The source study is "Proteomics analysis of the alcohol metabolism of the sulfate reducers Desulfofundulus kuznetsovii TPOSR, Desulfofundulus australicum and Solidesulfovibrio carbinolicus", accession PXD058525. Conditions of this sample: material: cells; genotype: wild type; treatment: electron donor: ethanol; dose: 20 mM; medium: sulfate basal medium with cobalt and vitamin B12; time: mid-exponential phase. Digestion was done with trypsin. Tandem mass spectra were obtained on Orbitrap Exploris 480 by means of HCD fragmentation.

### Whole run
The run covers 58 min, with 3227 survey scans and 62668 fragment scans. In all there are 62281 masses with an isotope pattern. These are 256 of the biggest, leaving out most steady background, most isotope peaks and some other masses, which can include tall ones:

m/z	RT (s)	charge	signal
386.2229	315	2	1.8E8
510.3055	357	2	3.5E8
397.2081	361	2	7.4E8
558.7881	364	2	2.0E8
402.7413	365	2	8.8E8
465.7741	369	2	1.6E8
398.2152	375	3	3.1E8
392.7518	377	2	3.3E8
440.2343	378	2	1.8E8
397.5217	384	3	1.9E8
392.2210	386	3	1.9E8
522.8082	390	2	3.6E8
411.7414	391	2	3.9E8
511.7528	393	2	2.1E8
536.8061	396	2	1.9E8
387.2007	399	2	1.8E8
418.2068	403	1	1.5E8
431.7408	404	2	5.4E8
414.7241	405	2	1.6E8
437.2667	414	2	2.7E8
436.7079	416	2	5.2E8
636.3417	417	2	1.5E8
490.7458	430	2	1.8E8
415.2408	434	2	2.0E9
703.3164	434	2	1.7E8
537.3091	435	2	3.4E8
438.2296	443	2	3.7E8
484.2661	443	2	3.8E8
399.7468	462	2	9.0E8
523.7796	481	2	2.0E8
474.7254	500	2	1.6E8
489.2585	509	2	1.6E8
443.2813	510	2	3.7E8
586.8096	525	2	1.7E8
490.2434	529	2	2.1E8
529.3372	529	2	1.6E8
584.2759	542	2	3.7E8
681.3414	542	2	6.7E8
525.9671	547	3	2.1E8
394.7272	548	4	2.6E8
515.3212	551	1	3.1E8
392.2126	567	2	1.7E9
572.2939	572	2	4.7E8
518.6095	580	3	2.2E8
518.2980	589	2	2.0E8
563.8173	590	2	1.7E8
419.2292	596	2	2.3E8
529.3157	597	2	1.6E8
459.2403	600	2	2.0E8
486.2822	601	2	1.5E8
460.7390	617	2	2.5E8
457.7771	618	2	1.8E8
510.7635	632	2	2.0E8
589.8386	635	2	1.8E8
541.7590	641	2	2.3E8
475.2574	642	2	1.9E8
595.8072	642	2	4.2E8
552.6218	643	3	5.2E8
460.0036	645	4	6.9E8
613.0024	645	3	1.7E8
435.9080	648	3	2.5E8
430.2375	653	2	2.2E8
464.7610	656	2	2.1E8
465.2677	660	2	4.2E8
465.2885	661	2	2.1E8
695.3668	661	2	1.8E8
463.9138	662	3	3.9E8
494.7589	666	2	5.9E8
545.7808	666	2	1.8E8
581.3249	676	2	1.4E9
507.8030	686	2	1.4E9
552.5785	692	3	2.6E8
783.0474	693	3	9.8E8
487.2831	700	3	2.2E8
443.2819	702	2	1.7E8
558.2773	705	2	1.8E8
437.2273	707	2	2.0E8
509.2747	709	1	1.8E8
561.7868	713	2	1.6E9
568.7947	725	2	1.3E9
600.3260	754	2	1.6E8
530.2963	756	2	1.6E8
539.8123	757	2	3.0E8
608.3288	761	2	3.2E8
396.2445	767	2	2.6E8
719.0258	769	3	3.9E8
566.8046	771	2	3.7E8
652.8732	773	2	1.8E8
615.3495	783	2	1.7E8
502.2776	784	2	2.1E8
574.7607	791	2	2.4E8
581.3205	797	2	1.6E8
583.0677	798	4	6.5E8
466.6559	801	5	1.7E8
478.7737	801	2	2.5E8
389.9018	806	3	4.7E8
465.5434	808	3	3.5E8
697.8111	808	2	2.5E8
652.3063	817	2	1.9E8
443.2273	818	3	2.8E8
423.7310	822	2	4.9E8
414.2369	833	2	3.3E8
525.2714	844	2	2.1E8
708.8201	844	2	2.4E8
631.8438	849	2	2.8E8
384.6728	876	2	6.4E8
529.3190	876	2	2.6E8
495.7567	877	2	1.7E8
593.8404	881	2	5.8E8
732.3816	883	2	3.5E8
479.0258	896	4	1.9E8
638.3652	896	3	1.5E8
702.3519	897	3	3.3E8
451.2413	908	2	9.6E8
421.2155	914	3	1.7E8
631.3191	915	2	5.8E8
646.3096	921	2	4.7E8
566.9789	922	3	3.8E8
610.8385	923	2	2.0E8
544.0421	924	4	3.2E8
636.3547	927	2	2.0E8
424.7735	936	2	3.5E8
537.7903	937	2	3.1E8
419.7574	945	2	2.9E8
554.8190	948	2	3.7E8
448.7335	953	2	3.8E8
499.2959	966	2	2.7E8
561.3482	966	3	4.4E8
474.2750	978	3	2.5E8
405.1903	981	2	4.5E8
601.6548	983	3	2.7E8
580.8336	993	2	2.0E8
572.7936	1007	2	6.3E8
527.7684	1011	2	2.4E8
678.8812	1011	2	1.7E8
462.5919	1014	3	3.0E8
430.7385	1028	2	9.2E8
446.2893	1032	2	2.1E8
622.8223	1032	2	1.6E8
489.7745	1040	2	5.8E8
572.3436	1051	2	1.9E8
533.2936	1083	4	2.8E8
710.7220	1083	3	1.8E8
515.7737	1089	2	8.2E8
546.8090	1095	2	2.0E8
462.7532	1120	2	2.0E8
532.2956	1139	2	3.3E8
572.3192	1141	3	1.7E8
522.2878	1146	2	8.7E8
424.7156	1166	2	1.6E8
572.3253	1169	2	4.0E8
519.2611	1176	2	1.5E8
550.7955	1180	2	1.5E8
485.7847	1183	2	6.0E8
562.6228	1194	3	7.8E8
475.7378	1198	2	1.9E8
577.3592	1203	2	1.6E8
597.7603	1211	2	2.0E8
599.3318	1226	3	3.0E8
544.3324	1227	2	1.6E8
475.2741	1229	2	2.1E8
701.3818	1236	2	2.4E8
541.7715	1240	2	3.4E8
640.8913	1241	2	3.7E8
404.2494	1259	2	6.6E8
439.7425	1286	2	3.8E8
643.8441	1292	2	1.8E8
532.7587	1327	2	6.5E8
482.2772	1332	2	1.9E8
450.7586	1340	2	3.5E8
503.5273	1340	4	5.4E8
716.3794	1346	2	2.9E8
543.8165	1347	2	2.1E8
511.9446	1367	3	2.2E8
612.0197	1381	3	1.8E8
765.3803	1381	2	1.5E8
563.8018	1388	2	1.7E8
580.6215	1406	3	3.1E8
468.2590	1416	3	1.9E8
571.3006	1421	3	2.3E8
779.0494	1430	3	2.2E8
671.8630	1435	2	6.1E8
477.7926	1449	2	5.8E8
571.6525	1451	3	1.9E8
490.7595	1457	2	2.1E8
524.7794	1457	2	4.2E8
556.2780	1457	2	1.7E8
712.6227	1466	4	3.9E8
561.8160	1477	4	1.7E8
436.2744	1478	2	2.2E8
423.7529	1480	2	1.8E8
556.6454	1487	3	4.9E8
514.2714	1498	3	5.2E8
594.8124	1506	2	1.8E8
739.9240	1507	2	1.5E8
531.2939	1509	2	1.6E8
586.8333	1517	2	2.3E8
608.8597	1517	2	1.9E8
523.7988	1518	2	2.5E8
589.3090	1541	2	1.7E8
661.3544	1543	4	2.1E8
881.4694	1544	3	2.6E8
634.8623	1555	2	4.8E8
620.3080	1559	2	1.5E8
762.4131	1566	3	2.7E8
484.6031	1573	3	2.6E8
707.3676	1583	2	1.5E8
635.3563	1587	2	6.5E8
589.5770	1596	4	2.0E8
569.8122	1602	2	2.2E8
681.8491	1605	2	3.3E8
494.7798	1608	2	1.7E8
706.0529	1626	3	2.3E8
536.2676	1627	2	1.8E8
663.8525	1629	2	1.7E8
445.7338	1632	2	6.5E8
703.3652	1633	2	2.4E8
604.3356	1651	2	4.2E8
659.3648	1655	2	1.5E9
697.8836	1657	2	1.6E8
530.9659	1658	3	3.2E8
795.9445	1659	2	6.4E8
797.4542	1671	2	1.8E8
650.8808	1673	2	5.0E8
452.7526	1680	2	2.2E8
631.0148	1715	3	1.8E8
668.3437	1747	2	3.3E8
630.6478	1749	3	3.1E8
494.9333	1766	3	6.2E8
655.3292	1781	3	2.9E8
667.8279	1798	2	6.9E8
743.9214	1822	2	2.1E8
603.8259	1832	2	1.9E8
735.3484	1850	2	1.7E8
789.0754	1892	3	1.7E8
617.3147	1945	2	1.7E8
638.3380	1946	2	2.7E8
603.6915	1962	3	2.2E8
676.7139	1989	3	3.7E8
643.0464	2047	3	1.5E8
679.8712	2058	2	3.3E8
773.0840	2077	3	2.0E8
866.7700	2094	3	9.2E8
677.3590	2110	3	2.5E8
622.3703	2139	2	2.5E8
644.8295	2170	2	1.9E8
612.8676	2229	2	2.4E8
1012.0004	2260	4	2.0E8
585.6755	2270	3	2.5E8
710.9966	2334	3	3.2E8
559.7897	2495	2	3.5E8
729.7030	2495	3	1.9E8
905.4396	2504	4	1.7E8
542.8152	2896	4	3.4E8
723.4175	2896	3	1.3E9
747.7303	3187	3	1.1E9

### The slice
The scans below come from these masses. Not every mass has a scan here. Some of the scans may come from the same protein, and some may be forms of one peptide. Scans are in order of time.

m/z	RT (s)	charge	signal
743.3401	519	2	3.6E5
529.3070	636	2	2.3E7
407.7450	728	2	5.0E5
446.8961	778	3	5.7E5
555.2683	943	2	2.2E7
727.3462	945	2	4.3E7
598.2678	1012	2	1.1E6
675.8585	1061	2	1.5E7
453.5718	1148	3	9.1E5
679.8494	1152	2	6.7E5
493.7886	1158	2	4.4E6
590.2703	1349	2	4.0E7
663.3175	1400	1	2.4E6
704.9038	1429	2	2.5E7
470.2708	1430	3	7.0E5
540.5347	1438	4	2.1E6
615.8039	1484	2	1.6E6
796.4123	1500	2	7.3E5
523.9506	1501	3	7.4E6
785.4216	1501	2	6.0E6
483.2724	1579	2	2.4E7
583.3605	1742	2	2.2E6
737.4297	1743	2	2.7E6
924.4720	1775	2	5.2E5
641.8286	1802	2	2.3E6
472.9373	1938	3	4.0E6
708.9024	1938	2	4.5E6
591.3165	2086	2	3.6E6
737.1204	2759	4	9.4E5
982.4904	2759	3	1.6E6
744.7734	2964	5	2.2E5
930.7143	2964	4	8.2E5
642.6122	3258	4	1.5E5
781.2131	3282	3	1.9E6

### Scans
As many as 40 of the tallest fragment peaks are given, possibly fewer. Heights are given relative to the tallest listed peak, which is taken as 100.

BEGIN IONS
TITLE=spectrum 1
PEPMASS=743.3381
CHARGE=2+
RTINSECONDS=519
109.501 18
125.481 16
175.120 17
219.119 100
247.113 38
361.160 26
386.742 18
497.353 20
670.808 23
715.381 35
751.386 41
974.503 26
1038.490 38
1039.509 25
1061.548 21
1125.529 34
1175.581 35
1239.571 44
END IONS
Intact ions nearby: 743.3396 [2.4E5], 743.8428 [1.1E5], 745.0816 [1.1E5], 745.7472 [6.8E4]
Fragment assignments: a2 at 219.119, y12 at 1239.571, y7 at 751.386, y10 at 1038.490, b2 at 247.113, y12-CH4SO at 1175.581, y11 at 1125.529, y10-CH4SO at 974.503, b3 at 361.160, y1 at 175.120
Match: M(+15.99)VNSGTEATM(+15.99)SAVR
Reliability: 90%
Alternative assignments: none

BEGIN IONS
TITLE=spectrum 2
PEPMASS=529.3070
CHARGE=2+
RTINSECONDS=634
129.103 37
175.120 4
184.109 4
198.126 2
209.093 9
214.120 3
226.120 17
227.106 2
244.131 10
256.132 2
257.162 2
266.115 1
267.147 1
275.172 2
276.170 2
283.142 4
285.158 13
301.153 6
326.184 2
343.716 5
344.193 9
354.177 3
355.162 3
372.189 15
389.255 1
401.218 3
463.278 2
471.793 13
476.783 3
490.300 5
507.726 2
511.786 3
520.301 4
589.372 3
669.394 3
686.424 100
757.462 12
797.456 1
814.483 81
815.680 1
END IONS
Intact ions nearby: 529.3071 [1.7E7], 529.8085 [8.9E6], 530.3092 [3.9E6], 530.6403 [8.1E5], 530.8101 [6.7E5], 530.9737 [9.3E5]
Fragment assignments: y6 at 686.424, y8 at 814.483, b2-H2O at 226.120, b4 at 372.189, y9²⁺ at 471.793, y7 at 757.462, b2 at 244.131, a4 at 344.193, b3 at 301.153, y6²⁺ at 343.716, y4 at 490.300, b3-H2O at 283.142, precursor-H2O²⁺ at 520.301, y1 at 175.120, y5 at 589.372, y6-NH3 at 669.394, b4-NH3 at 355.162, b4-H2O at 354.177, internal-KGA at 257.162, y9-NH3²⁺ at 463.278, b2-NH3 at 227.106, y2 at 276.170, y3 at 389.255, y8-NH3 at 797.456
Match: DKGAPVTLTR
Reliability: 99%
Alternative assignments: none

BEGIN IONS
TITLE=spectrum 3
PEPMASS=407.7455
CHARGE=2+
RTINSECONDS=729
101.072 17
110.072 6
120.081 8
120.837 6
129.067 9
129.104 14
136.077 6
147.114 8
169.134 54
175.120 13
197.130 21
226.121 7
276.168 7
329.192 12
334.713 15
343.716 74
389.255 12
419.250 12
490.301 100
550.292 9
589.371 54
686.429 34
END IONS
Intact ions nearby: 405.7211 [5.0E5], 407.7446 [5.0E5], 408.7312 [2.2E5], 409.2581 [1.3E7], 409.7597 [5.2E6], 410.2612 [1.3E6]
Against scan 2, this peptide measures about 243.12 Da lighter. Shared peaks include scan 2's y1, y2, y3, y4, y5, y6 and y6²⁺. Shifted by that mass: scan 2's b4 to 129.067 (b2 here).
Fragment assignments: y4 at 490.301, y6²⁺ at 343.716, y5 at 589.371, internal-PV-CO at 169.134, y6 at 686.429, internal-PV at 197.130, a2 at 101.072, y6-H2O²⁺ at 334.713, y1 at 175.120, y3 at 389.255, b2 at 129.067, b3 at 226.121, y2 at 276.168
Match: GAPVTLTR
Reliability: 99%
Alternative assignments: none

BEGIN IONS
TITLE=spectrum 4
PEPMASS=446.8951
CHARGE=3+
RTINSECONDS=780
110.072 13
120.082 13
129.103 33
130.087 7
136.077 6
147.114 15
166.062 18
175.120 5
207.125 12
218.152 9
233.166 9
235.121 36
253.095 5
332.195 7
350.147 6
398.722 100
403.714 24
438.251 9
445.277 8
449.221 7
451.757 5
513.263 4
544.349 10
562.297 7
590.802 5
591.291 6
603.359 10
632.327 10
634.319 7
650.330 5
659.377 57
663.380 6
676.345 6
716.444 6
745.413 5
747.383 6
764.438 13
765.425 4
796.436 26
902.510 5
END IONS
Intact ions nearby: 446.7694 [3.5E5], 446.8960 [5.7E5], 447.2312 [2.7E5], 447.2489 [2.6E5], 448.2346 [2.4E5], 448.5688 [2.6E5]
Fragment assignments: y1-H2O at 129.103, y1 at 147.114, y5 at 603.359, y1-NH3 at 130.087, y11²⁺ at 634.319, imm. Y at 136.077, y6 at 716.444, y10²⁺ at 590.802, y8 at 902.510, y8²⁺ at 451.757
Match: ASDYDALAQRTK
Reliability: 90%
Alternative assignments: none

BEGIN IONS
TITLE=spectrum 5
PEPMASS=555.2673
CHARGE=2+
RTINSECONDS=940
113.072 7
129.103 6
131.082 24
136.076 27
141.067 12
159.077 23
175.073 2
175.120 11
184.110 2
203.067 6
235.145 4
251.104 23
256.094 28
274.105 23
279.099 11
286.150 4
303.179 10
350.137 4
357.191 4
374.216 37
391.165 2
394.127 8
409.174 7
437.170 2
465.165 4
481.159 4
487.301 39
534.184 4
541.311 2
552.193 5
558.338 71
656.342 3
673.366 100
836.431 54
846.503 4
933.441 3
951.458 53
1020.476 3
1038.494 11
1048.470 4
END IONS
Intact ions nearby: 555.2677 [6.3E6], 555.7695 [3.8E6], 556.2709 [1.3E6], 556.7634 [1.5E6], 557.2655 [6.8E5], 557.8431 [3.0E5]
Relative to scan 4, this peptide measures about 229.14 Da lighter. Moved by the same mass: that scan's y5 to 374.216 (y3 here), y6 to 487.301 (y4 here), y8 to 673.366 (y6 here).
Fragment assignments: y6 at 673.366, y5 at 558.338, y7 at 836.431, y8 at 951.458, y4 at 487.301, y3 at 374.216, b3-H2O at 256.094, imm. Y at 136.076, a2 at 131.082, b3 at 274.105, b2 at 159.077, internal-DY-CO at 251.104, b2-H2O at 141.067, internal-DY at 279.099, y1 at 175.120, y9 at 1038.494, y2 at 303.179, internal-DYD at 394.127, a4 at 409.174, internal-SD at 203.067, b5 at 552.193, b5-H2O at 534.184, y2-NH3 at 286.150, internal-YDA at 350.137, internal-DYDA at 465.165, y3-NH3 at 357.191, internal-SDYD at 481.159, y9-H2O at 1020.476, y8-H2O at 933.441, y6-NH3 at 656.342, internal-SD-CO at 175.073, y5-NH3 at 541.311, b4 at 437.170
Match: ASDYDALAQR
Reliability: 99%
Alternative assignments: none

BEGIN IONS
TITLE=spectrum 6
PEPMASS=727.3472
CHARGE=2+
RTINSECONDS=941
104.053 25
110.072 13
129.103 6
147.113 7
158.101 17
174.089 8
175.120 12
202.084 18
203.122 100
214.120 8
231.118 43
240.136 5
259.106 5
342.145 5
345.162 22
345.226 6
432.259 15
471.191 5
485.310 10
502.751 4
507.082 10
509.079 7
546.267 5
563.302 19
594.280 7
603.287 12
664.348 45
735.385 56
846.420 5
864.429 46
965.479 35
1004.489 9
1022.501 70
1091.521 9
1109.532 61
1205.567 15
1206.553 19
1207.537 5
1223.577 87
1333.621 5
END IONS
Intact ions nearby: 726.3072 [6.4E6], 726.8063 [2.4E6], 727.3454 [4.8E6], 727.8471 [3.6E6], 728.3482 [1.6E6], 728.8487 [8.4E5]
Fragment assignments: a2 at 203.122, y12 at 1223.577, y10 at 1022.501, y11 at 1109.532, y7 at 735.385, y8 at 864.429, y6 at 664.348, b2 at 231.118, y9 at 965.479, imm. M at 104.053, b3 at 345.162, y5 at 563.302, y12-NH3 at 1206.553, internal-NS at 202.084, y12-H2O at 1205.567, y4 at 432.259, y12-H2O²⁺ at 603.287, y1 at 175.120, y10-H2O at 1004.489, y11-H2O at 1091.521, internal-NS-CO at 174.089, internal-VN at 214.120, y3 at 345.226, y8-H2O at 846.420, internal-NSG at 259.106, y10-H2O²⁺ at 502.751
Match: MVNSGTEATMSAVR
Reliability: 99%
Alternative assignments: none

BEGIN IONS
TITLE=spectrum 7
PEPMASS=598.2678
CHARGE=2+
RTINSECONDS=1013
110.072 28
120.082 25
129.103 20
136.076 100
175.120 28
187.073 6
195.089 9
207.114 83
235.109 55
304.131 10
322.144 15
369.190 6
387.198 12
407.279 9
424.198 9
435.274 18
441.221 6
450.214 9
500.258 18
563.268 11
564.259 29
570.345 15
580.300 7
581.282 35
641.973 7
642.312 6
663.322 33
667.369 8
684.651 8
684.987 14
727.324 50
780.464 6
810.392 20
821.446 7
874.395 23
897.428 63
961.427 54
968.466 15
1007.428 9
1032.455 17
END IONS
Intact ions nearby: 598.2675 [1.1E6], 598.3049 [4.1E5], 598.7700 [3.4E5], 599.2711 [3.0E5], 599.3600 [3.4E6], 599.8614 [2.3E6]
Fragment assignments: imm. Y at 136.076, a2 at 207.114, y7-CH4SO at 897.428, b2 at 235.109, y7 at 961.427, y5 at 727.324, y5-CH4SO at 663.322, y4 at 564.259, y1 at 175.120, imm. F at 120.082, y6 at 874.395, y6-CH4SO at 810.392, y4-CH4SO at 500.258, y8 at 1032.455, b3 at 322.144, y8-CH4SO at 968.466, b3-H2O at 304.131, y3 at 450.214
Match: YASFYNQM(+15.99)R
Reliability: 99%
Alternative assignments: none

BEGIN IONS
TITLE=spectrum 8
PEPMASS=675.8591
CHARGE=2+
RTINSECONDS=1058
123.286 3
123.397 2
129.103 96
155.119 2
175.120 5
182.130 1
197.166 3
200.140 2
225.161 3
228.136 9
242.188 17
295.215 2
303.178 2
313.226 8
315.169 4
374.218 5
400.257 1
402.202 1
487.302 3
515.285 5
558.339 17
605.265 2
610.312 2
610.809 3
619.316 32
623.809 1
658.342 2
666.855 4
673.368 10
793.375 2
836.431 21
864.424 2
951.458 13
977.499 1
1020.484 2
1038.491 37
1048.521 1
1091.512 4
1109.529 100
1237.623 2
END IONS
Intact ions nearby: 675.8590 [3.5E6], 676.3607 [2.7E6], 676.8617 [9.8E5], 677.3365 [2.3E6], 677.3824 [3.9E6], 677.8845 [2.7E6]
Relative to scan 5, the neutral mass is about 241.18 Da heavier. Shared peaks include that scan's y2, y3, y4, y5, y6, y7, y8 and y9. Moved by the same mass: scan 5's b2 to 400.257 (b4 here), b3 to 515.285 (b5 here), b5 to 793.375 (b7 here).
Fragment assignments: y10 at 1109.529, y9 at 1038.491, y11²⁺ at 619.316, y7 at 836.431, b2 at 242.188, y5 at 558.339, y8 at 951.458, y6 at 673.368, b3 at 313.226, y1 at 175.120, y3 at 374.218, b5 at 515.285, y10-H2O at 1091.512, precursor-H2O²⁺ at 666.855, y4 at 487.302, b2-NH3 at 225.161, b7 at 793.375, y11-H2O²⁺ at 610.312, y9-H2O at 1020.484, b3-H2O at 295.215, y2 at 303.178, internal-KA at 200.140, y11 at 1237.623, b9 at 977.499, internal-KASD at 402.202, b4 at 400.257
Match: LKASDYDALAQR
Reliability: 99%
Alternative assignments: none

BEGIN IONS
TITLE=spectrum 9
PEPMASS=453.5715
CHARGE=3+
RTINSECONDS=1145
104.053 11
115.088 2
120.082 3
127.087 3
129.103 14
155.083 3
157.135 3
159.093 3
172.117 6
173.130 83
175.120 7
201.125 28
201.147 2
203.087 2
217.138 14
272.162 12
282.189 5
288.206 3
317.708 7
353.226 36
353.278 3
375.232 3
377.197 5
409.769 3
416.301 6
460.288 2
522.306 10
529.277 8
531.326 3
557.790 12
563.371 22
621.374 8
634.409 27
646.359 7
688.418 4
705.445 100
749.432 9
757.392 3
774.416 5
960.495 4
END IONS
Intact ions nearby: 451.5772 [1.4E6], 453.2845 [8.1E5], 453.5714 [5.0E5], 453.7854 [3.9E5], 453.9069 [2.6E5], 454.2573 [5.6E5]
Fragment assignments: a2 at 217.138, y1-H2O at 129.103, y10²⁺ at 557.790, imm. M at 104.053, y9²⁺ at 529.277, y6 at 646.359, y7 at 774.416, y8 at 960.495, y5 at 531.326, y7-NH3 at 757.392, imm. W at 159.093, y4 at 460.288
Match: MLGPWQDAQGKK
Reliability: 90%
Alternative assignments: none
Looks chimeric with: SIAAFKIR (2+, m/z 453.28): y1 at 175.120, b2 at 201.125, b3 at 272.162, y2 at 288.206, y3 at 416.301, y4 at 563.371, y5 at 634.409, y6 at 705.445

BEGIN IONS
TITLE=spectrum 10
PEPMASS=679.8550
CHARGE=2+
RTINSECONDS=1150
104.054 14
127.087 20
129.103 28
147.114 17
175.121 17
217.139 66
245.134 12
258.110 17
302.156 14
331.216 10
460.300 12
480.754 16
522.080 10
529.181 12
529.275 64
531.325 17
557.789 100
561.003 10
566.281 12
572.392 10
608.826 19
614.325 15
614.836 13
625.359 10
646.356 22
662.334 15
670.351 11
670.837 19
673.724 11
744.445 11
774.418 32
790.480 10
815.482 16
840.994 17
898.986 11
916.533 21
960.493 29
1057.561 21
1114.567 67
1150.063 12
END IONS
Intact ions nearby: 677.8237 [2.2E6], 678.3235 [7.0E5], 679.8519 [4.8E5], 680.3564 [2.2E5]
The same neutral mass as scan 9, at another charge and at about the same time. The peaks in common include that scan's y4, y5, y6, y7, y8, y9²⁺ and y10²⁺.
Fragment assignments: y10²⁺ at 557.789, y10 at 1114.567, a2 at 217.139, y9²⁺ at 529.275, y7 at 774.418, y8 at 960.493, y1-H2O at 129.103, y6 at 646.356, y9 at 1057.561, precursor-H2O²⁺ at 670.837, y1 at 147.114, y5 at 531.325, y8²⁺ at 480.754, y11²⁺ at 614.325, imm. M at 104.054, b3 at 302.156, b2 at 245.134, y4 at 460.300
Match: MLGPWQDAQGKK
Reliability: 99%
Alternative assignments: none

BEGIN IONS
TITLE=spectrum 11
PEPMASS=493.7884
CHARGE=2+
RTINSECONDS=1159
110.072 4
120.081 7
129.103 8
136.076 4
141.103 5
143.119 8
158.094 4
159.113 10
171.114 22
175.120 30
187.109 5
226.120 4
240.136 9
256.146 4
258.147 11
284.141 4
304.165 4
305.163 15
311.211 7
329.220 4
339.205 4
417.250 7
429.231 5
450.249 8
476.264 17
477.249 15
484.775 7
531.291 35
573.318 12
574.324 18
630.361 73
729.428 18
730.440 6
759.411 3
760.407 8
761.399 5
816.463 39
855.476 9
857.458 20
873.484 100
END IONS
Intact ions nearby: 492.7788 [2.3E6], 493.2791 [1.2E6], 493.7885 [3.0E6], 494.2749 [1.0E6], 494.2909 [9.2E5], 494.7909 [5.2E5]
Fragment assignments: y8 at 873.484, y5 at 630.361, y7 at 816.463, y4 at 531.291, y1 at 175.120, b2 at 171.114, y6 at 729.428, b3 at 258.147, internal-SV-CO at 159.113, y8-H2O at 855.476, b3-H2O at 240.136, a2 at 143.119, y3 at 417.250, internal-SV at 187.109, y2 at 304.165, y1-NH3 at 158.094, b4-H2O at 339.205
Match: IGSVVNLER
Reliability: 99%
Alternative assignments: none

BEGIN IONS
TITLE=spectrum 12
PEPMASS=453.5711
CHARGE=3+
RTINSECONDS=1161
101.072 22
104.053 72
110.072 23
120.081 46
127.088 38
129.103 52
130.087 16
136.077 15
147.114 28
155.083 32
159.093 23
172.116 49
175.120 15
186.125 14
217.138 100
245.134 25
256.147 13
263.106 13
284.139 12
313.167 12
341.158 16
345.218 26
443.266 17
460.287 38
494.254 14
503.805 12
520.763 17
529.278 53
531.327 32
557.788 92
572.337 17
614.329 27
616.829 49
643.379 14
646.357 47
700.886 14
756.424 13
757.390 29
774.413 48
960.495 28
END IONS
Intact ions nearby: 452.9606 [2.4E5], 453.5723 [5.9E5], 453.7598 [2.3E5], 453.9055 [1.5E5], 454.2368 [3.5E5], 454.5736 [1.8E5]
Same precursor as scan 9 and at about the same time. The peaks in common include scan 9's y4, y5, y6, y7, y8, y9²⁺ and y10²⁺.
Fragment assignments: a2 at 217.138, y10²⁺ at 557.788, imm. M at 104.053, y9²⁺ at 529.278, y1-H2O at 129.103, y7 at 774.413, y6 at 646.357, y4 at 460.287, internal-GP-CO at 127.088, y5 at 531.327, internal-GP at 155.083, y7-NH3 at 757.390, y8 at 960.495, y1 at 147.114, y11²⁺ at 614.329, b2 at 245.134, imm. W at 159.093, imm. Q at 101.072, y9-NH3²⁺ at 520.763, y4-NH3 at 443.266, y1-NH3 at 130.087, internal-GK at 186.125, b3-H2O at 284.139
Match: MLGPWQDAQGKK
Reliability: 99%
Alternative assignments: none

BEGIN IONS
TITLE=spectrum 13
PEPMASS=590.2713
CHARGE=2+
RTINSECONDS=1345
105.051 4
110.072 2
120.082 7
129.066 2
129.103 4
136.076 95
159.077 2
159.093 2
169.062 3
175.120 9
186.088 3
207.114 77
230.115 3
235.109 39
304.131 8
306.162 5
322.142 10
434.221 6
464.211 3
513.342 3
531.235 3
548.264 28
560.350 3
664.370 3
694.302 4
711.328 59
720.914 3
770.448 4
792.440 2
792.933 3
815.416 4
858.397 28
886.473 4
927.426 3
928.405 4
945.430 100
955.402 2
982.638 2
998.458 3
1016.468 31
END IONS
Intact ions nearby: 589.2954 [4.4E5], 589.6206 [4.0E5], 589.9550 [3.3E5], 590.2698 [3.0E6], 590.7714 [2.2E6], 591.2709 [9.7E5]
Relative to scan 7, the neutral mass is about 15.99 Da lighter. Shared peaks include that scan's b2, b3 and y1. Shifted by that mass: that scan's y3 to 434.221, y4 to 548.264, y5 to 711.328, y6 to 858.397, y7 to 945.430.
Fragment assignments: y7 at 945.430, imm. Y at 136.076, a2 at 207.114, y5 at 711.328, b2 at 235.109, y8 at 1016.468, y6 at 858.397, y4 at 548.264, b3 at 322.142, y1 at 175.120, b3-H2O at 304.131, imm. F at 120.082, y3 at 434.221, y2 at 306.162, y5-NH3 at 694.302, y7-NH3 at 928.405, y8-H2O at 998.458, y4-NH3 at 531.235, y7-H2O at 927.426, y7-H2O²⁺ at 464.211, internal-AS at 159.077
Match: YASFYNQMR
Reliability: 99%
Alternative assignments: none

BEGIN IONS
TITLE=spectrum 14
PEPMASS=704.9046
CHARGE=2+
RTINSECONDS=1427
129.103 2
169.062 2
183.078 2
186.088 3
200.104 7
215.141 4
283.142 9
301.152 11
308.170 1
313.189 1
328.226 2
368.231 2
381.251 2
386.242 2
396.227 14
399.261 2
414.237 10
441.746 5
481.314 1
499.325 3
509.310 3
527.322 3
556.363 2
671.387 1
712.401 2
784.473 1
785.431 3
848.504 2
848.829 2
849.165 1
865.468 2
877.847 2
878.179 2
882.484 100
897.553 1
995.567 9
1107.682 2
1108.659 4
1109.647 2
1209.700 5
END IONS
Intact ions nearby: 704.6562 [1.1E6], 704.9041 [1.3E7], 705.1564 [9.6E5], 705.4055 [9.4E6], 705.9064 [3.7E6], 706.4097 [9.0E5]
Fragment assignments: y9 at 882.484, b4-H2O at 396.227, b3 at 301.152, b4 at 414.237, y10 at 995.567, b3-H2O at 283.142, b2 at 200.104, y12 at 1209.700, y9²⁺ at 441.746, internal-TL at 215.141, y11 at 1108.659, b5-H2O at 509.310, a5 at 499.325, y8 at 785.431, b5 at 527.322, internal-TLI at 328.226, a4 at 386.242, b2-NH3 at 183.078, internal-LIPG at 381.251, y6 at 671.387
Match: AQTLIPGGVNSPVR
Reliability: 90%
Alternative assignments: none

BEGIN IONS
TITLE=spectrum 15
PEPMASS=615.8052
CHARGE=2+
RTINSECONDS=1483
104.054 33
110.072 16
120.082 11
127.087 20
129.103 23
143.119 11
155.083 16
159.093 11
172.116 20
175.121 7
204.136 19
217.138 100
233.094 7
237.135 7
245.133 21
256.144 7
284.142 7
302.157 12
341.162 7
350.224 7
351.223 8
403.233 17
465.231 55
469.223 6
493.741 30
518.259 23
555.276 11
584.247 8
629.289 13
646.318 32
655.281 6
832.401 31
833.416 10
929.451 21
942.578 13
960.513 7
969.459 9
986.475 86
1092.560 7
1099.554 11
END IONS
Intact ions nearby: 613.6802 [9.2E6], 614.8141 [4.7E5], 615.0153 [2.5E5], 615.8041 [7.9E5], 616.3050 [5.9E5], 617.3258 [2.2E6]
Compared with scan 12, the neutral mass is about 128.10 Da lighter. The peaks in common include that scan's b2. Moved by the same mass, divided by the ion's charge: that scan's y5 to 403.233 (y4 here), y6 to 518.259 (y5 here), y7 to 646.318 (y6 here), y8 to 832.401 (y7 here), y9²⁺ to 465.231 (y8²⁺ here).
Fragment assignments: a2 at 217.138, y9 at 986.475, y8²⁺ at 465.231, imm. M at 104.054, y6 at 646.318, y7 at 832.401, y9²⁺ at 493.741, y1-H2O at 129.103, y5 at 518.259, y8 at 929.451, b2 at 245.133, internal-GP-CO at 127.087, y2 at 204.136, y4 at 403.233, internal-GP at 155.083, y6-NH3 at 629.289, b3 at 302.157, imm. W at 159.093, y10 at 1099.554, y9-NH3 at 969.459, internal-GPW at 341.162, b3-H2O at 284.142, internal-GPWQ at 469.223
Match: MLGPWQDAQGK
Reliability: 99%
Alternative assignments: none

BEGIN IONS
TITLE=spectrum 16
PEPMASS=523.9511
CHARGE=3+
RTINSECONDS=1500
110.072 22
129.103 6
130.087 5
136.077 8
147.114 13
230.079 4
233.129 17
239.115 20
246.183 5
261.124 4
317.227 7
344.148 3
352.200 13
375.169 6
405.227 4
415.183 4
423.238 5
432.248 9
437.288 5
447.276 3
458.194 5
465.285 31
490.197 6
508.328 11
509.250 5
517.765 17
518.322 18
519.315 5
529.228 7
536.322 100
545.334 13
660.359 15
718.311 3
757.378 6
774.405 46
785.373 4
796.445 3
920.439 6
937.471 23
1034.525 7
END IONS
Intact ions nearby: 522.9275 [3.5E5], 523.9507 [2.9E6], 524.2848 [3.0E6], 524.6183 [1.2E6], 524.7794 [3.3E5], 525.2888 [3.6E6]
Fragment assignments: b5 at 536.322, y7 at 774.405, b4 at 465.285, y8 at 937.471, imm. H at 110.072, b2 at 239.115, internal-PY-CO at 233.129, y9²⁺ at 517.765, y6 at 660.359, y1 at 147.114, y5 at 545.334, b3 at 352.200, a5 at 508.328, y4 at 432.248, imm. Y at 136.077, y9 at 1034.525, internal-PYND at 490.197, y8-NH3 at 920.439, y1-H2O at 129.103, y7-NH3 at 757.378, internal-PYN at 375.169, y9-NH3²⁺ at 509.250, a4 at 437.288, y1-NH3 at 130.087, internal-NDLD at 458.194, y2 at 246.183, internal-PY at 261.124, internal-ND at 230.079, internal-DLDA at 415.183, internal-DLD at 344.148, b7 at 796.445, b4-H2O at 447.276, internal-PYNDLD at 718.311
Match: HTLLAPYNDLDAVK
Reliability: 99%
Alternative assignments: none

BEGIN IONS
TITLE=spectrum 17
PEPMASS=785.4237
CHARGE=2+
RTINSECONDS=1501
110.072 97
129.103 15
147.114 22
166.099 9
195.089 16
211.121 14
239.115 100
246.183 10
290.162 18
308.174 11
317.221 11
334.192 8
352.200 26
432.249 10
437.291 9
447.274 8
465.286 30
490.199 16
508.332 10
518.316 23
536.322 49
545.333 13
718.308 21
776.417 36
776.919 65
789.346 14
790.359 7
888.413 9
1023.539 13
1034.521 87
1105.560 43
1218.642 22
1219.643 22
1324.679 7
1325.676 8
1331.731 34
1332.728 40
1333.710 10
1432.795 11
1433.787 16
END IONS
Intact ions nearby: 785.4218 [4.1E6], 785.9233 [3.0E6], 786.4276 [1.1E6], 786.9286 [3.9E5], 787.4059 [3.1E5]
Same neutral mass as scan 16, in a different charge state and at about the same time. The peaks in common include that scan's b3, b4, b5, y1, y2, y4, y5 and y9.
Fragment assignments: b2 at 239.115, imm. H at 110.072, y9 at 1034.521, precursor-H2O²⁺ 13C at 776.919, b5 at 536.322, y10 at 1105.560, y12 13C at 1332.728, precursor-H2O²⁺ at 776.417, y12 at 1331.731, b4 at 465.286, b3 at 352.200, b5-H2O at 518.316, y11 13C at 1219.643, y1 at 147.114, y11 at 1218.642, internal-PYNDLD at 718.308, internal-PYND at 490.199, y1-H2O at 129.103, a2 at 211.121, y5 at 545.333, y3 at 317.221, y4 at 432.249, y2 at 246.183, a4 at 437.291, b3-H2O at 334.192, b4-H2O at 447.274
Match: HTLLAPYNDLDAVK
Reliability: 99%
Alternative assignments: none

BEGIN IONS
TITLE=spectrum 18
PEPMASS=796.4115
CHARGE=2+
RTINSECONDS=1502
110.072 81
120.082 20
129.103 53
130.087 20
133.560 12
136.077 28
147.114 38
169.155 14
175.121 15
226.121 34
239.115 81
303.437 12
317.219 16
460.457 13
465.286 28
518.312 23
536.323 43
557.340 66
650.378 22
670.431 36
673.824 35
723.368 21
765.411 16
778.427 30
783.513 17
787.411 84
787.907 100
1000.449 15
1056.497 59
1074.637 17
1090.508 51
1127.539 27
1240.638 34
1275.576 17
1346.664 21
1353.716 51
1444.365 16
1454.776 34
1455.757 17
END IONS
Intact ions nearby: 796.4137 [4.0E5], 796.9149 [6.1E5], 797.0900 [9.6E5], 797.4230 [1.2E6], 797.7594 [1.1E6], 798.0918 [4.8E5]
Against scan 17, the neutral mass is about 21.98 Da heavier. Recurring here: that scan's b2, b4, b5, y1 and y3. Moved by the same mass: that scan's y9 to 1056.497, y10 to 1127.539, y11 to 1240.638, y12 to 1353.716.
Fragment assignments: precursor-NH3²⁺ at 787.907, precursor-H2O²⁺ at 787.411, imm. H at 110.072, b2 at 239.115, y9 at 1056.497, y1-H2O at 129.103, y12 at 1353.716, b5 at 536.323, y1 at 147.114, b12²⁺ at 673.824, y13 at 1454.776, y11 at 1240.638, b7-H2O at 778.427, b4 at 465.286, imm. Y at 136.077, y10 at 1127.539, b5-H2O at 518.312, b12 at 1346.664, b13²⁺ at 723.368, y1-NH3 at 130.087, y3 at 317.219
Match: HTLLAPYNDLDAVK + a sodium ion in place of a proton (+21.982 Da) (site open)
Reliability: 90%
Alternative assignments: none

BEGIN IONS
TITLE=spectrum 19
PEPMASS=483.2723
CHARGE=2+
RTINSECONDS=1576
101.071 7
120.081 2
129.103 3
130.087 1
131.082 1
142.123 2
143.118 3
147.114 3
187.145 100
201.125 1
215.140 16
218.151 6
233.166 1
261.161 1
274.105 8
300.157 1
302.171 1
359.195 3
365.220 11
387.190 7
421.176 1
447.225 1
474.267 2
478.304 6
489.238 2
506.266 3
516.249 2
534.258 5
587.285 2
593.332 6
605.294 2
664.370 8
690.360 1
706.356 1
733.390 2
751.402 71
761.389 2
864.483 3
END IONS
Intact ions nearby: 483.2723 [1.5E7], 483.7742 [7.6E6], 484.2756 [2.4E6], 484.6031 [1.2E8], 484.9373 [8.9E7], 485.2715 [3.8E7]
Fragment assignments: a2 at 187.145, y7 at 751.402, b2 at 215.140, y3 at 365.220, y6 at 664.370, internal-SAD at 274.105, internal-LSAD at 387.190, y2 at 218.151, y4 at 478.304, y5 at 593.332, y1 at 147.114, y8 at 864.483, y1-H2O at 129.103, imm. F at 120.081, precursor-H2O²⁺ at 474.267, y7-H2O at 733.390, y1-NH3 at 130.087, internal-ADLF at 447.225, internal-ADL at 300.157, internal-LF-CO at 233.166, b3 at 302.171, internal-LF at 261.161, y2-NH3 at 201.125
Match: TLSADLFAK
Reliability: 99%
Alternative assignments: none

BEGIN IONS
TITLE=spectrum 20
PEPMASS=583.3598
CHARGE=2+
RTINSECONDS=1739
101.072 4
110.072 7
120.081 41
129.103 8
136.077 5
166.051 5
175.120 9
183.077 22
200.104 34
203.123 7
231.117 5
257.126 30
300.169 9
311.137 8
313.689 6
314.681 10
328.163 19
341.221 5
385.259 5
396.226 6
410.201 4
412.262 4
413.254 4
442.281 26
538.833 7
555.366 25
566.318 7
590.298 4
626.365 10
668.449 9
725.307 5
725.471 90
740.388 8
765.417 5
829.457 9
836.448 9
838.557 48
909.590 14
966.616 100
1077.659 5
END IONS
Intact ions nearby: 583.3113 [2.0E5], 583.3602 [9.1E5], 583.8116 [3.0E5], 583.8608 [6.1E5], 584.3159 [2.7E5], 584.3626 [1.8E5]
Fragment assignments: y10 at 966.616, y7 at 725.471, y8 at 838.557, b2 at 200.104, b3 at 257.126, y4 at 442.281, y5 at 555.366, b2-NH3 at 183.077, b4 at 328.163, y9 at 909.590, y1 at 175.120, y6 at 668.449, a4 at 300.169, b4-NH3 at 311.137, y11-NH3 at 1077.659, internal-GLIG at 341.221, y3 at 385.259, imm. Q at 101.072
Match: AQGAIGLIGPLR
Reliability: 99%
Alternative assignments: none

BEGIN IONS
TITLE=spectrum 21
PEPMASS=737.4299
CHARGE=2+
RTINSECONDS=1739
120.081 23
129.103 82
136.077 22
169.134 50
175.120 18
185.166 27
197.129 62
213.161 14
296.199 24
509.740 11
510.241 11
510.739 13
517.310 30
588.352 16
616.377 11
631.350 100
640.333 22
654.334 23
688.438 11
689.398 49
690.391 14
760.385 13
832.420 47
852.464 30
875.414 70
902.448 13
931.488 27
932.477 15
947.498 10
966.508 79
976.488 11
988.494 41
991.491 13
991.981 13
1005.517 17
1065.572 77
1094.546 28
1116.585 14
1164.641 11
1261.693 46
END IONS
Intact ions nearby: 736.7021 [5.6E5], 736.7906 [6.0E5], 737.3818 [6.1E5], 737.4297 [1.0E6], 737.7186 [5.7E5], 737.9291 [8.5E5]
Fragment assignments: y12²⁺ at 631.350, y9 at 966.508, y10 at 1065.572, internal-VP at 197.129, internal-VP-CO at 169.134, y7 at 689.398, y12 at 1261.693, y5 at 517.310, y8 at 852.464, a2 at 185.166, internal-VPV at 296.199, imm. Y at 136.077, y1 at 175.120, y6 at 588.352, b2 at 213.161, y11 at 1164.641
Match: LVPVVNYTAGALTR
Reliability: 99%
Alternative assignments: none

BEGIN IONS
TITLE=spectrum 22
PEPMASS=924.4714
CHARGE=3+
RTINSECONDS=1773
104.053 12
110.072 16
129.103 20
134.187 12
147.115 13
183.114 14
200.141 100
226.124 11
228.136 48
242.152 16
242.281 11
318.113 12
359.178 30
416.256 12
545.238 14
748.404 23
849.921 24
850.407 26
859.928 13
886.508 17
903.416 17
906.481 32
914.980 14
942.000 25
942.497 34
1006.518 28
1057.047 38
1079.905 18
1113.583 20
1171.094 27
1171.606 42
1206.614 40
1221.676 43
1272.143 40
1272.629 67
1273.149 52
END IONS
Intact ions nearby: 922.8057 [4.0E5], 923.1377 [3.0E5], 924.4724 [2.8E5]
Fragment assignments: a2 at 200.141, b2 at 228.136, y12 at 1221.676, y23²⁺ at 1206.614, y24²⁺ at 1272.143, y20²⁺ at 1057.047, y18²⁺ 13C at 942.497, y17²⁺ at 906.481, b3 at 359.178, y19²⁺ at 1006.518, y22²⁺ at 1171.094, y18²⁺ at 942.000, y1-H2O at 129.103, y21²⁺ at 1113.583, y9 at 886.508, imm. H at 110.072, b5 at 545.238, y1 at 147.115, y4 at 416.256, internal-MAD at 318.113, imm. M at 104.053
Match: NIMADLTEAGYLEQPHTSAGRVPTAK selected as M+1
Reliability: 90%
Alternative assignments: none

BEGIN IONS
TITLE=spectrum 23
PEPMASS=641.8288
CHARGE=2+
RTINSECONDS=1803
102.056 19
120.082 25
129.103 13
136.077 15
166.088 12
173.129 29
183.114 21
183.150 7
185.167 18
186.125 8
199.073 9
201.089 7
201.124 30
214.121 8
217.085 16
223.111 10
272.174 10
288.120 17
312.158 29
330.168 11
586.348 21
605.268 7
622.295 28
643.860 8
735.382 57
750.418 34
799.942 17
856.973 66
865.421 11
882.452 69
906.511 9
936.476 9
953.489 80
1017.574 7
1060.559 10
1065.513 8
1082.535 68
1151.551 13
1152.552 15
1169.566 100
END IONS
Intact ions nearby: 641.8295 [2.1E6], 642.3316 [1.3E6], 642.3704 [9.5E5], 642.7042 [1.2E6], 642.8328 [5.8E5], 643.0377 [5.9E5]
Fragment assignments: y10 at 1169.566, y8 at 953.489, y7 at 882.452, y9 at 1082.535, y6 at 735.382, b2 at 201.124, b3-H2O at 312.158, a2 at 173.129, y5 at 622.295, imm. F at 120.082, b2-H2O at 183.114, imm. E at 102.056, internal-SEA at 288.120, internal-SE at 217.085, y10-H2O 13C at 1152.552, y10-H2O at 1151.551, y1 at 166.088, y7-NH3 at 865.421, b3 at 330.168, y2 at 223.111, b9 at 1060.559, internal-SE-H2O at 199.073, y9-NH3 at 1065.513, internal-EA at 201.089, y5-NH3 at 605.268
Match: ISEAFLRENGF
Reliability: 99%
Alternative assignments: none

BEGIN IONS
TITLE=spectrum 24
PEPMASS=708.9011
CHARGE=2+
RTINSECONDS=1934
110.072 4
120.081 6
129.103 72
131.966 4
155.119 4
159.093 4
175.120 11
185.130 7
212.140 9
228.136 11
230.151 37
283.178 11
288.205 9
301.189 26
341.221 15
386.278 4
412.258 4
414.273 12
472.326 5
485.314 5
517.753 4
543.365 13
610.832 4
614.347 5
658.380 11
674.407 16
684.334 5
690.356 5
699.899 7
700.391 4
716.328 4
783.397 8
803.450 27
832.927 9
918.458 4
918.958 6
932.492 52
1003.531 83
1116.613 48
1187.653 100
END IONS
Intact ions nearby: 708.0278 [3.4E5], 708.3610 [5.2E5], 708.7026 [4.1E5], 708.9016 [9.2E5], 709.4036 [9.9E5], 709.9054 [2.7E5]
Fragment assignments: y11 at 1187.653, y9 at 1003.531, y8 at 932.492, y10 at 1116.613, b2 at 230.151, y7 at 803.450, b3 at 301.189, y6 at 674.407, y5 at 543.365, b4 at 414.273, y12²⁺ at 658.380, y1 at 175.120, b3-H2O at 283.178, b2-H2O at 212.140, y2 at 288.205, internal-AL at 185.130, precursor-H2O²⁺ at 699.899, b5 at 485.314, y4 at 472.326, a4 at 386.278, precursor-NH3²⁺ at 700.391
Match: TKALAEEMAAILR
Reliability: 99%
Alternative assignments: none

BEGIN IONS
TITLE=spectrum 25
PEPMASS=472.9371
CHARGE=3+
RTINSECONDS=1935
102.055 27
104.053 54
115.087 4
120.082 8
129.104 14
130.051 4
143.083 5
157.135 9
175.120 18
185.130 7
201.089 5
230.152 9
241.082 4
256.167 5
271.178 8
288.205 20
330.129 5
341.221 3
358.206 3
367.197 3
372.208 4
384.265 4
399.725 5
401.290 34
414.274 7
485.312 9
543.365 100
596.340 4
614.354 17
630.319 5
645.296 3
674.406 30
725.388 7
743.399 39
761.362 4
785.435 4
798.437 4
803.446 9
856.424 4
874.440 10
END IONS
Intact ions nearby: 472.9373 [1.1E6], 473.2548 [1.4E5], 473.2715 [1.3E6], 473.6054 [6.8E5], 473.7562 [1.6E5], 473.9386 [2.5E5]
The same neutral mass as scan 24, at another charge and at about the same time. Recurring here: scan 24's b2, b4, b5, y1, y2, y5, y6 and y7.
Fragment assignments: y5 at 543.365, imm. M at 104.053, b7 at 743.399, y3 at 401.290, y6 at 674.406, imm. E at 102.055, y2 at 288.205, y1 at 175.120, b6 at 614.354, b8 at 874.440, y7 at 803.446, internal-AL-CO at 157.135, b5 at 485.312, b2 at 230.152, y2-NH3 at 271.178, b7-H2O at 725.388, internal-AL at 185.130, b4 at 414.274, internal-AEE at 330.129, internal-ALA at 256.167, internal-AE at 201.089, internal-AA at 143.083, y7-H2O at 785.435, b8-H2O at 856.424, b6-H2O at 596.340, internal-AA-CO at 115.087, y3-NH3 at 384.265
Match: TKALAEEMAAILR
Reliability: 98%
Alternative assignments: none

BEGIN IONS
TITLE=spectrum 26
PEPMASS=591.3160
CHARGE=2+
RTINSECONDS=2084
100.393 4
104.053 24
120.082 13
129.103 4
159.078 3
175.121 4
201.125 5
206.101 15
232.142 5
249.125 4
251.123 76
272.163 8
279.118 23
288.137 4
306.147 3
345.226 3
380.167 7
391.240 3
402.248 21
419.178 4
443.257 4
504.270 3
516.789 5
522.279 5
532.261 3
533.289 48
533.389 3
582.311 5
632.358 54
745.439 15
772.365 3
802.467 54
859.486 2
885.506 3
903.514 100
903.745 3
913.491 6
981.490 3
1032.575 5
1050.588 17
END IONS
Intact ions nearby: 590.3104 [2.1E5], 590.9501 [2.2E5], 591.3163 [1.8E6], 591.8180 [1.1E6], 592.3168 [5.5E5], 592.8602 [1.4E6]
Fragment assignments: y9 at 903.514, a2 at 251.123, y8 at 802.467, y6 at 632.358, y5 at 533.289, imm. M at 104.053, b2 at 279.118, y4 at 402.248, y10 at 1050.588, y7 at 745.439, imm. F at 120.082, internal-TGL at 272.163, b3 at 380.167, precursor-H2O²⁺ at 582.311, y2 at 232.142, y10-H2O at 1032.575, y10-H2O²⁺ at 516.789, internal-FT at 249.125, y1 at 175.121, internal-VMG at 288.137, b4-H2O at 419.178, y9-H2O²⁺ at 443.257, y9-H2O at 885.506, b5-H2O at 532.261, internal-TG at 159.078, internal-FTG at 306.147, y3 at 345.226
Match: MFTGLVMGLGR
Reliability: 99%
Alternative assignments: none

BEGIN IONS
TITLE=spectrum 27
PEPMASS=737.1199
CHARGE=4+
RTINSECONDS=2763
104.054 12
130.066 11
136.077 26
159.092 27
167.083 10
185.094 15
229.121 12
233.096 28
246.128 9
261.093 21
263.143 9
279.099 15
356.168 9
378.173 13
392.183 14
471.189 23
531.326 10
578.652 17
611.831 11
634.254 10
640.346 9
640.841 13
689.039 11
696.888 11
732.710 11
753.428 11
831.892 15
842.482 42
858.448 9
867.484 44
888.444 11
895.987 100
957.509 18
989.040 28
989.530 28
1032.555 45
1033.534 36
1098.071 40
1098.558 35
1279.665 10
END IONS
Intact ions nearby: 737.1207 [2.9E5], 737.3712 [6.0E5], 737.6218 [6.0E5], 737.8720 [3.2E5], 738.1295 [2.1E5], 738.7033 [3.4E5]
Fragment assignments: y17²⁺ at 895.987, y19²⁺ at 1032.555, y16²⁺ at 867.484, y8 at 842.482, y20²⁺ at 1098.071, y18²⁺ at 989.040, a2 at 233.096, imm. W at 159.092, imm. Y at 136.077, b4-H2O at 471.189, b2 at 261.093, y9 at 957.509, y16³⁺ at 578.652, internal-DY at 279.099, internal-LDY at 392.183, internal-LD at 229.121, imm. M at 104.054, y13²⁺ at 696.888, y14²⁺ at 753.428, y11²⁺ at 611.831, y5 at 531.326, b5-H2O at 634.254, y12 at 1279.665, internal-YV at 263.143, y12²⁺ at 640.346, b3-H2O at 356.168
Match: EMLDYVMSWGPMLLGHKDPDVTAAIR
Reliability: 99%
Alternative assignments: none

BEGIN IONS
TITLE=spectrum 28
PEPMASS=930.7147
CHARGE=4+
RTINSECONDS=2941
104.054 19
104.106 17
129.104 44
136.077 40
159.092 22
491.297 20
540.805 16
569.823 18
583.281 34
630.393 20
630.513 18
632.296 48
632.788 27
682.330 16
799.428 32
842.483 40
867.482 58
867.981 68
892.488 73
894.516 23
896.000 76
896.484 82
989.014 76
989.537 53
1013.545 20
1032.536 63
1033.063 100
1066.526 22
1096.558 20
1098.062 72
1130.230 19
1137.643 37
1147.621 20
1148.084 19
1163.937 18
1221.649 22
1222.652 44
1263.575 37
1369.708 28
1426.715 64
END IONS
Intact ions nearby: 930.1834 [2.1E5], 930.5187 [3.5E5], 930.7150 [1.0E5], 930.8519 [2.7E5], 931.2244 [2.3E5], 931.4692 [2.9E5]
Against scan 27, the neutral mass is about 774.38 Da heavier. Recurring here: that scan's y8, y16²⁺, y17²⁺, y19²⁺ and y20²⁺.
Fragment assignments: y18²⁺ at 989.014, y17²⁺ at 896.000, y20²⁺ at 1098.062, y16²⁺ 13C at 867.981, y19²⁺ at 1032.536, y16²⁺ at 867.482, b11²⁺ at 632.296, y11 at 1222.652, y8 at 842.483, imm. Y at 136.077, b11 at 1263.575, imm. W at 159.092, y6 at 630.393, y29³⁺ at 1096.558, imm. M at 104.054
Match: MTTVEGREMLDYVMSWGPMLLGHKDPDVTAAIR
Reliability: 90%
Alternative assignments: none

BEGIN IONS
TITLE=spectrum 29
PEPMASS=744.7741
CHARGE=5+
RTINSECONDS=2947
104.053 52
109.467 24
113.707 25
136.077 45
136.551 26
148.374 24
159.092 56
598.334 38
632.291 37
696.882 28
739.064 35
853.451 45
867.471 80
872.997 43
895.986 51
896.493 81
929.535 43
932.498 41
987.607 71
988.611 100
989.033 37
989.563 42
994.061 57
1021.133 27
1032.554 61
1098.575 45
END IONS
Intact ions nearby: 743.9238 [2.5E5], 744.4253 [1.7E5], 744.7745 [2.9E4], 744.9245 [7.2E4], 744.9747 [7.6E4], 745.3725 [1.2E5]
Same neutral mass as scan 28, in a different charge state and at about the same time. Shared peaks include that scan's b11²⁺, y16²⁺, y17²⁺, y18²⁺ and y19²⁺.
Fragment assignments: y17²⁺ 13C at 896.493, y16²⁺ at 867.471, y19²⁺ at 1032.554, imm. W at 159.092, imm. M at 104.053, y17²⁺ at 895.986, imm. Y at 136.077, y18²⁺ at 989.033, b11²⁺ at 632.291, y13²⁺ at 696.882
Match: MTTVEGREMLDYVMSWGPMLLGHKDPDVTAAIR
Reliability: 60%
Alternative assignments: none

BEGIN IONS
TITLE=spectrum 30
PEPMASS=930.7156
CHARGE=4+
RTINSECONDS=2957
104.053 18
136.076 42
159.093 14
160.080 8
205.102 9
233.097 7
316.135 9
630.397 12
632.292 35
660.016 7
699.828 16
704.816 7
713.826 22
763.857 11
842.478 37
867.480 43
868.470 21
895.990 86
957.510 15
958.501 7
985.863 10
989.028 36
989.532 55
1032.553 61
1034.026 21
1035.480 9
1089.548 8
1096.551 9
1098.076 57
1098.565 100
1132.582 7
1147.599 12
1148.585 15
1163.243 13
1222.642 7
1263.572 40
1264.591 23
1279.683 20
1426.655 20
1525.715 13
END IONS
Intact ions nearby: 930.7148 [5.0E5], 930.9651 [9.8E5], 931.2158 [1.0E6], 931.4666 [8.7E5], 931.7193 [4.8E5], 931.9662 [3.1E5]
The same precursor as scan 28 and at about the same time. Shared peaks include that scan's y6, y8, y16²⁺, y17²⁺, y18²⁺, y19²⁺, y20²⁺ and y29³⁺.
Fragment assignments: y17²⁺ at 895.990, y19²⁺ at 1032.553, y20²⁺ at 1098.076, y18²⁺ 13C at 989.532, y16²⁺ at 867.480, imm. Y at 136.076, b11 at 1263.572, y8 at 842.478, y18²⁺ at 989.028, b11²⁺ at 632.292, b12²⁺ at 713.826, y12 at 1279.683, b12 at 1426.655, imm. M at 104.053, y9 at 957.510, imm. W at 159.093, b13 at 1525.715, y31³⁺ at 1163.243, y6 at 630.397, y21²⁺ at 1147.599, y29³⁺ at 1096.551, a2 at 205.102, b9 at 1035.480, b3-H2O at 316.135, y20-NH3²⁺ at 1089.548, b2 at 233.097, b12-H2O²⁺ at 704.816
Match: MTTVEGREMLDYVMSWGPMLLGHKDPDVTAAIR
Reliability: 90%
Alternative assignments: none

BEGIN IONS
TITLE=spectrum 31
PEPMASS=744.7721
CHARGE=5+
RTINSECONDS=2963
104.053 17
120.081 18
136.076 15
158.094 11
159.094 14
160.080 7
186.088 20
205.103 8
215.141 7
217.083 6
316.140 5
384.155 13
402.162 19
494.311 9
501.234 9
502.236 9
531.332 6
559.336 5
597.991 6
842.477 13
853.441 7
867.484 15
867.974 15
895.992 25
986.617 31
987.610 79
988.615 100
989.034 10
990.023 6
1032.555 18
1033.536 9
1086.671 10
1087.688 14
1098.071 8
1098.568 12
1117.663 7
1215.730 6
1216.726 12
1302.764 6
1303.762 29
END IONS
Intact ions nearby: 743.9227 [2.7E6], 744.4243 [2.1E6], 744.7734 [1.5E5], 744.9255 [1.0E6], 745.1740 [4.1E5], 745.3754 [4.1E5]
The same neutral mass as scan 28, at another charge and at about the same time. Shared peaks include scan 28's y8, y16²⁺, y17²⁺, y18²⁺, y19²⁺ and y20²⁺.
Fragment assignments: y17²⁺ at 895.992, y19²⁺ at 1032.555, imm. M at 104.053, imm. Y at 136.076, y16²⁺ at 867.484, imm. W at 159.094, y8 at 842.477, y20²⁺ 13C at 1098.568, y1-NH3 at 158.094, y18²⁺ at 989.034, a2 at 205.103, y20²⁺ at 1098.071, y5 at 531.332, b3-H2O at 316.140
Match: MTTVEGREMLDYVMSWGPMLLGHKDPDVTAAIR
Reliability: 60%
Alternative assignments: none

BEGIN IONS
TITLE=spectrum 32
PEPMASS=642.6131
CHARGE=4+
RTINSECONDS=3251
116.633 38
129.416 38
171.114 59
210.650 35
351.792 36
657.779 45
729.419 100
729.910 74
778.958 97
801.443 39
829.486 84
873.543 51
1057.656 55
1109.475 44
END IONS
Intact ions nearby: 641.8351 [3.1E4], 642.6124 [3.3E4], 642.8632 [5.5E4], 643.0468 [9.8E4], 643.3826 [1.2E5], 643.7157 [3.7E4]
Fragment assignments: y7 at 829.486, b2 at 171.114
Match: GLVAHYSLADIVTTSPLVQEVINK
Reliability: 35%
Alternative assignments: none

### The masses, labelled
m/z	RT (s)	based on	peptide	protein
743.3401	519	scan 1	M(+15.99)VNSGTEATM(+15.99)SAVR	hemL
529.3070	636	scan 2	DKGAPVTLTR	hemL
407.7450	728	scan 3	GAPVTLTR	hemL
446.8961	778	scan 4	ASDYDALAQRTK	hemL
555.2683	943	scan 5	ASDYDALAQR	hemL
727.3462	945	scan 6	MVNSGTEATMSAVR	hemL
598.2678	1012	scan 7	YASFYNQM(+15.99)R	hemL
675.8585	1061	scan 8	LKASDYDALAQR	hemL
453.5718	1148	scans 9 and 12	MLGPWQDAQGKK	Riboflavin synthase (A0A4P6HP47)
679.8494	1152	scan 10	MLGPWQDAQGKK	Riboflavin synthase (A0A4P6HP47)
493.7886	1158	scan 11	IGSVVNLER	Riboflavin synthase (A0A4P6HP47)
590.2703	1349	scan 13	YASFYNQMR	hemL
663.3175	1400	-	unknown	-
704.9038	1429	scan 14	AQTLIPGGVNSPVR	hemL
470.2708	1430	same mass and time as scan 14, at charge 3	AQTLIPGGVNSPVR	hemL
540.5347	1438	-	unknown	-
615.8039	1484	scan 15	MLGPWQDAQGK	Riboflavin synthase (A0A4P6HP47)
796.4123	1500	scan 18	HTLLAPYNDLDAVK with a sodium ion in place of a proton (+21.982 Da) (unlocalised)	hemL
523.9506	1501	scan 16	HTLLAPYNDLDAVK	hemL
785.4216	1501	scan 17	HTLLAPYNDLDAVK	hemL
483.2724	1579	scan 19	TLSADLFAK	hemL
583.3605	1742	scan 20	AQGAIGLIGPLR	hrcA
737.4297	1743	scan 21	LVPVVNYTAGALTR	hrcA
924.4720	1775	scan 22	NIMADLTEAGYLEQPHTSAGRVPTAK selected as M+1	hrcA
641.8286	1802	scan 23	ISEAFLRENGF	Riboflavin synthase (A0A4P6HP47)
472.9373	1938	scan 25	TKALAEEMAAILR	hemL
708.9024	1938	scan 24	TKALAEEMAAILR	hemL
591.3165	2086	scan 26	MFTGLVMGLGR	Riboflavin synthase (A0A4P6HP47)
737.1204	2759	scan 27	EMLDYVMSWGPMLLGHKDPDVTAAIR	hemL
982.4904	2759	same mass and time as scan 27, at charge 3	EMLDYVMSWGPMLLGHKDPDVTAAIR	hemL
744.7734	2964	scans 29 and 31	MTTVEGREMLDYVMSWGPMLLGHKDPDVTAAIR (uncertain)	hemL, if the peptide is right
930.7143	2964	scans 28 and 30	MTTVEGREMLDYVMSWGPMLLGHKDPDVTAAIR	hemL
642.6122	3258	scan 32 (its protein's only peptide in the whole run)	GLVAHYSLADIVTTSPLVQEVINK (only a guess)	AAA domain-containing protein (A0A6N7IRA8), if the peptide is right (rests on one peptide)
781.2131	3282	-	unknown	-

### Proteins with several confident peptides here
- Scans 1, 2, 3, 4, 5, 6, 7, 8, 13, 14, 16, 17, 18, 19, 24, 25, 27, 28 and 30: 13 peptides of Glutamate-1-semialdehyde 2,1-aminomutase (hemL, A0A4P6HX69, Solidesulfovibrio carbinolicus). These scans cover residues 2-24, 44-76, 111-124, 175-188, 314-348 and 376-384 of its 421 residues. Scans 29 and 31 may belong here too.
- Scans 9, 10, 11, 12, 15, 23 and 26: 5 peptides of Riboflavin synthase (C3Y92_18085, A0A4P6HP47, Solidesulfovibrio carbinolicus). These scans cover residues 1-11, 77-85, 192-203 and 207-217 of its 217 residues.
- Scans 20, 21 and 22: 3 peptides of Heat-inducible transcription repressor HrcA (hrcA, A0A4P6HJ00, Solidesulfovibrio carbinolicus). These scans cover residues 45-70, 309-320 and 326-339 of its 345 residues.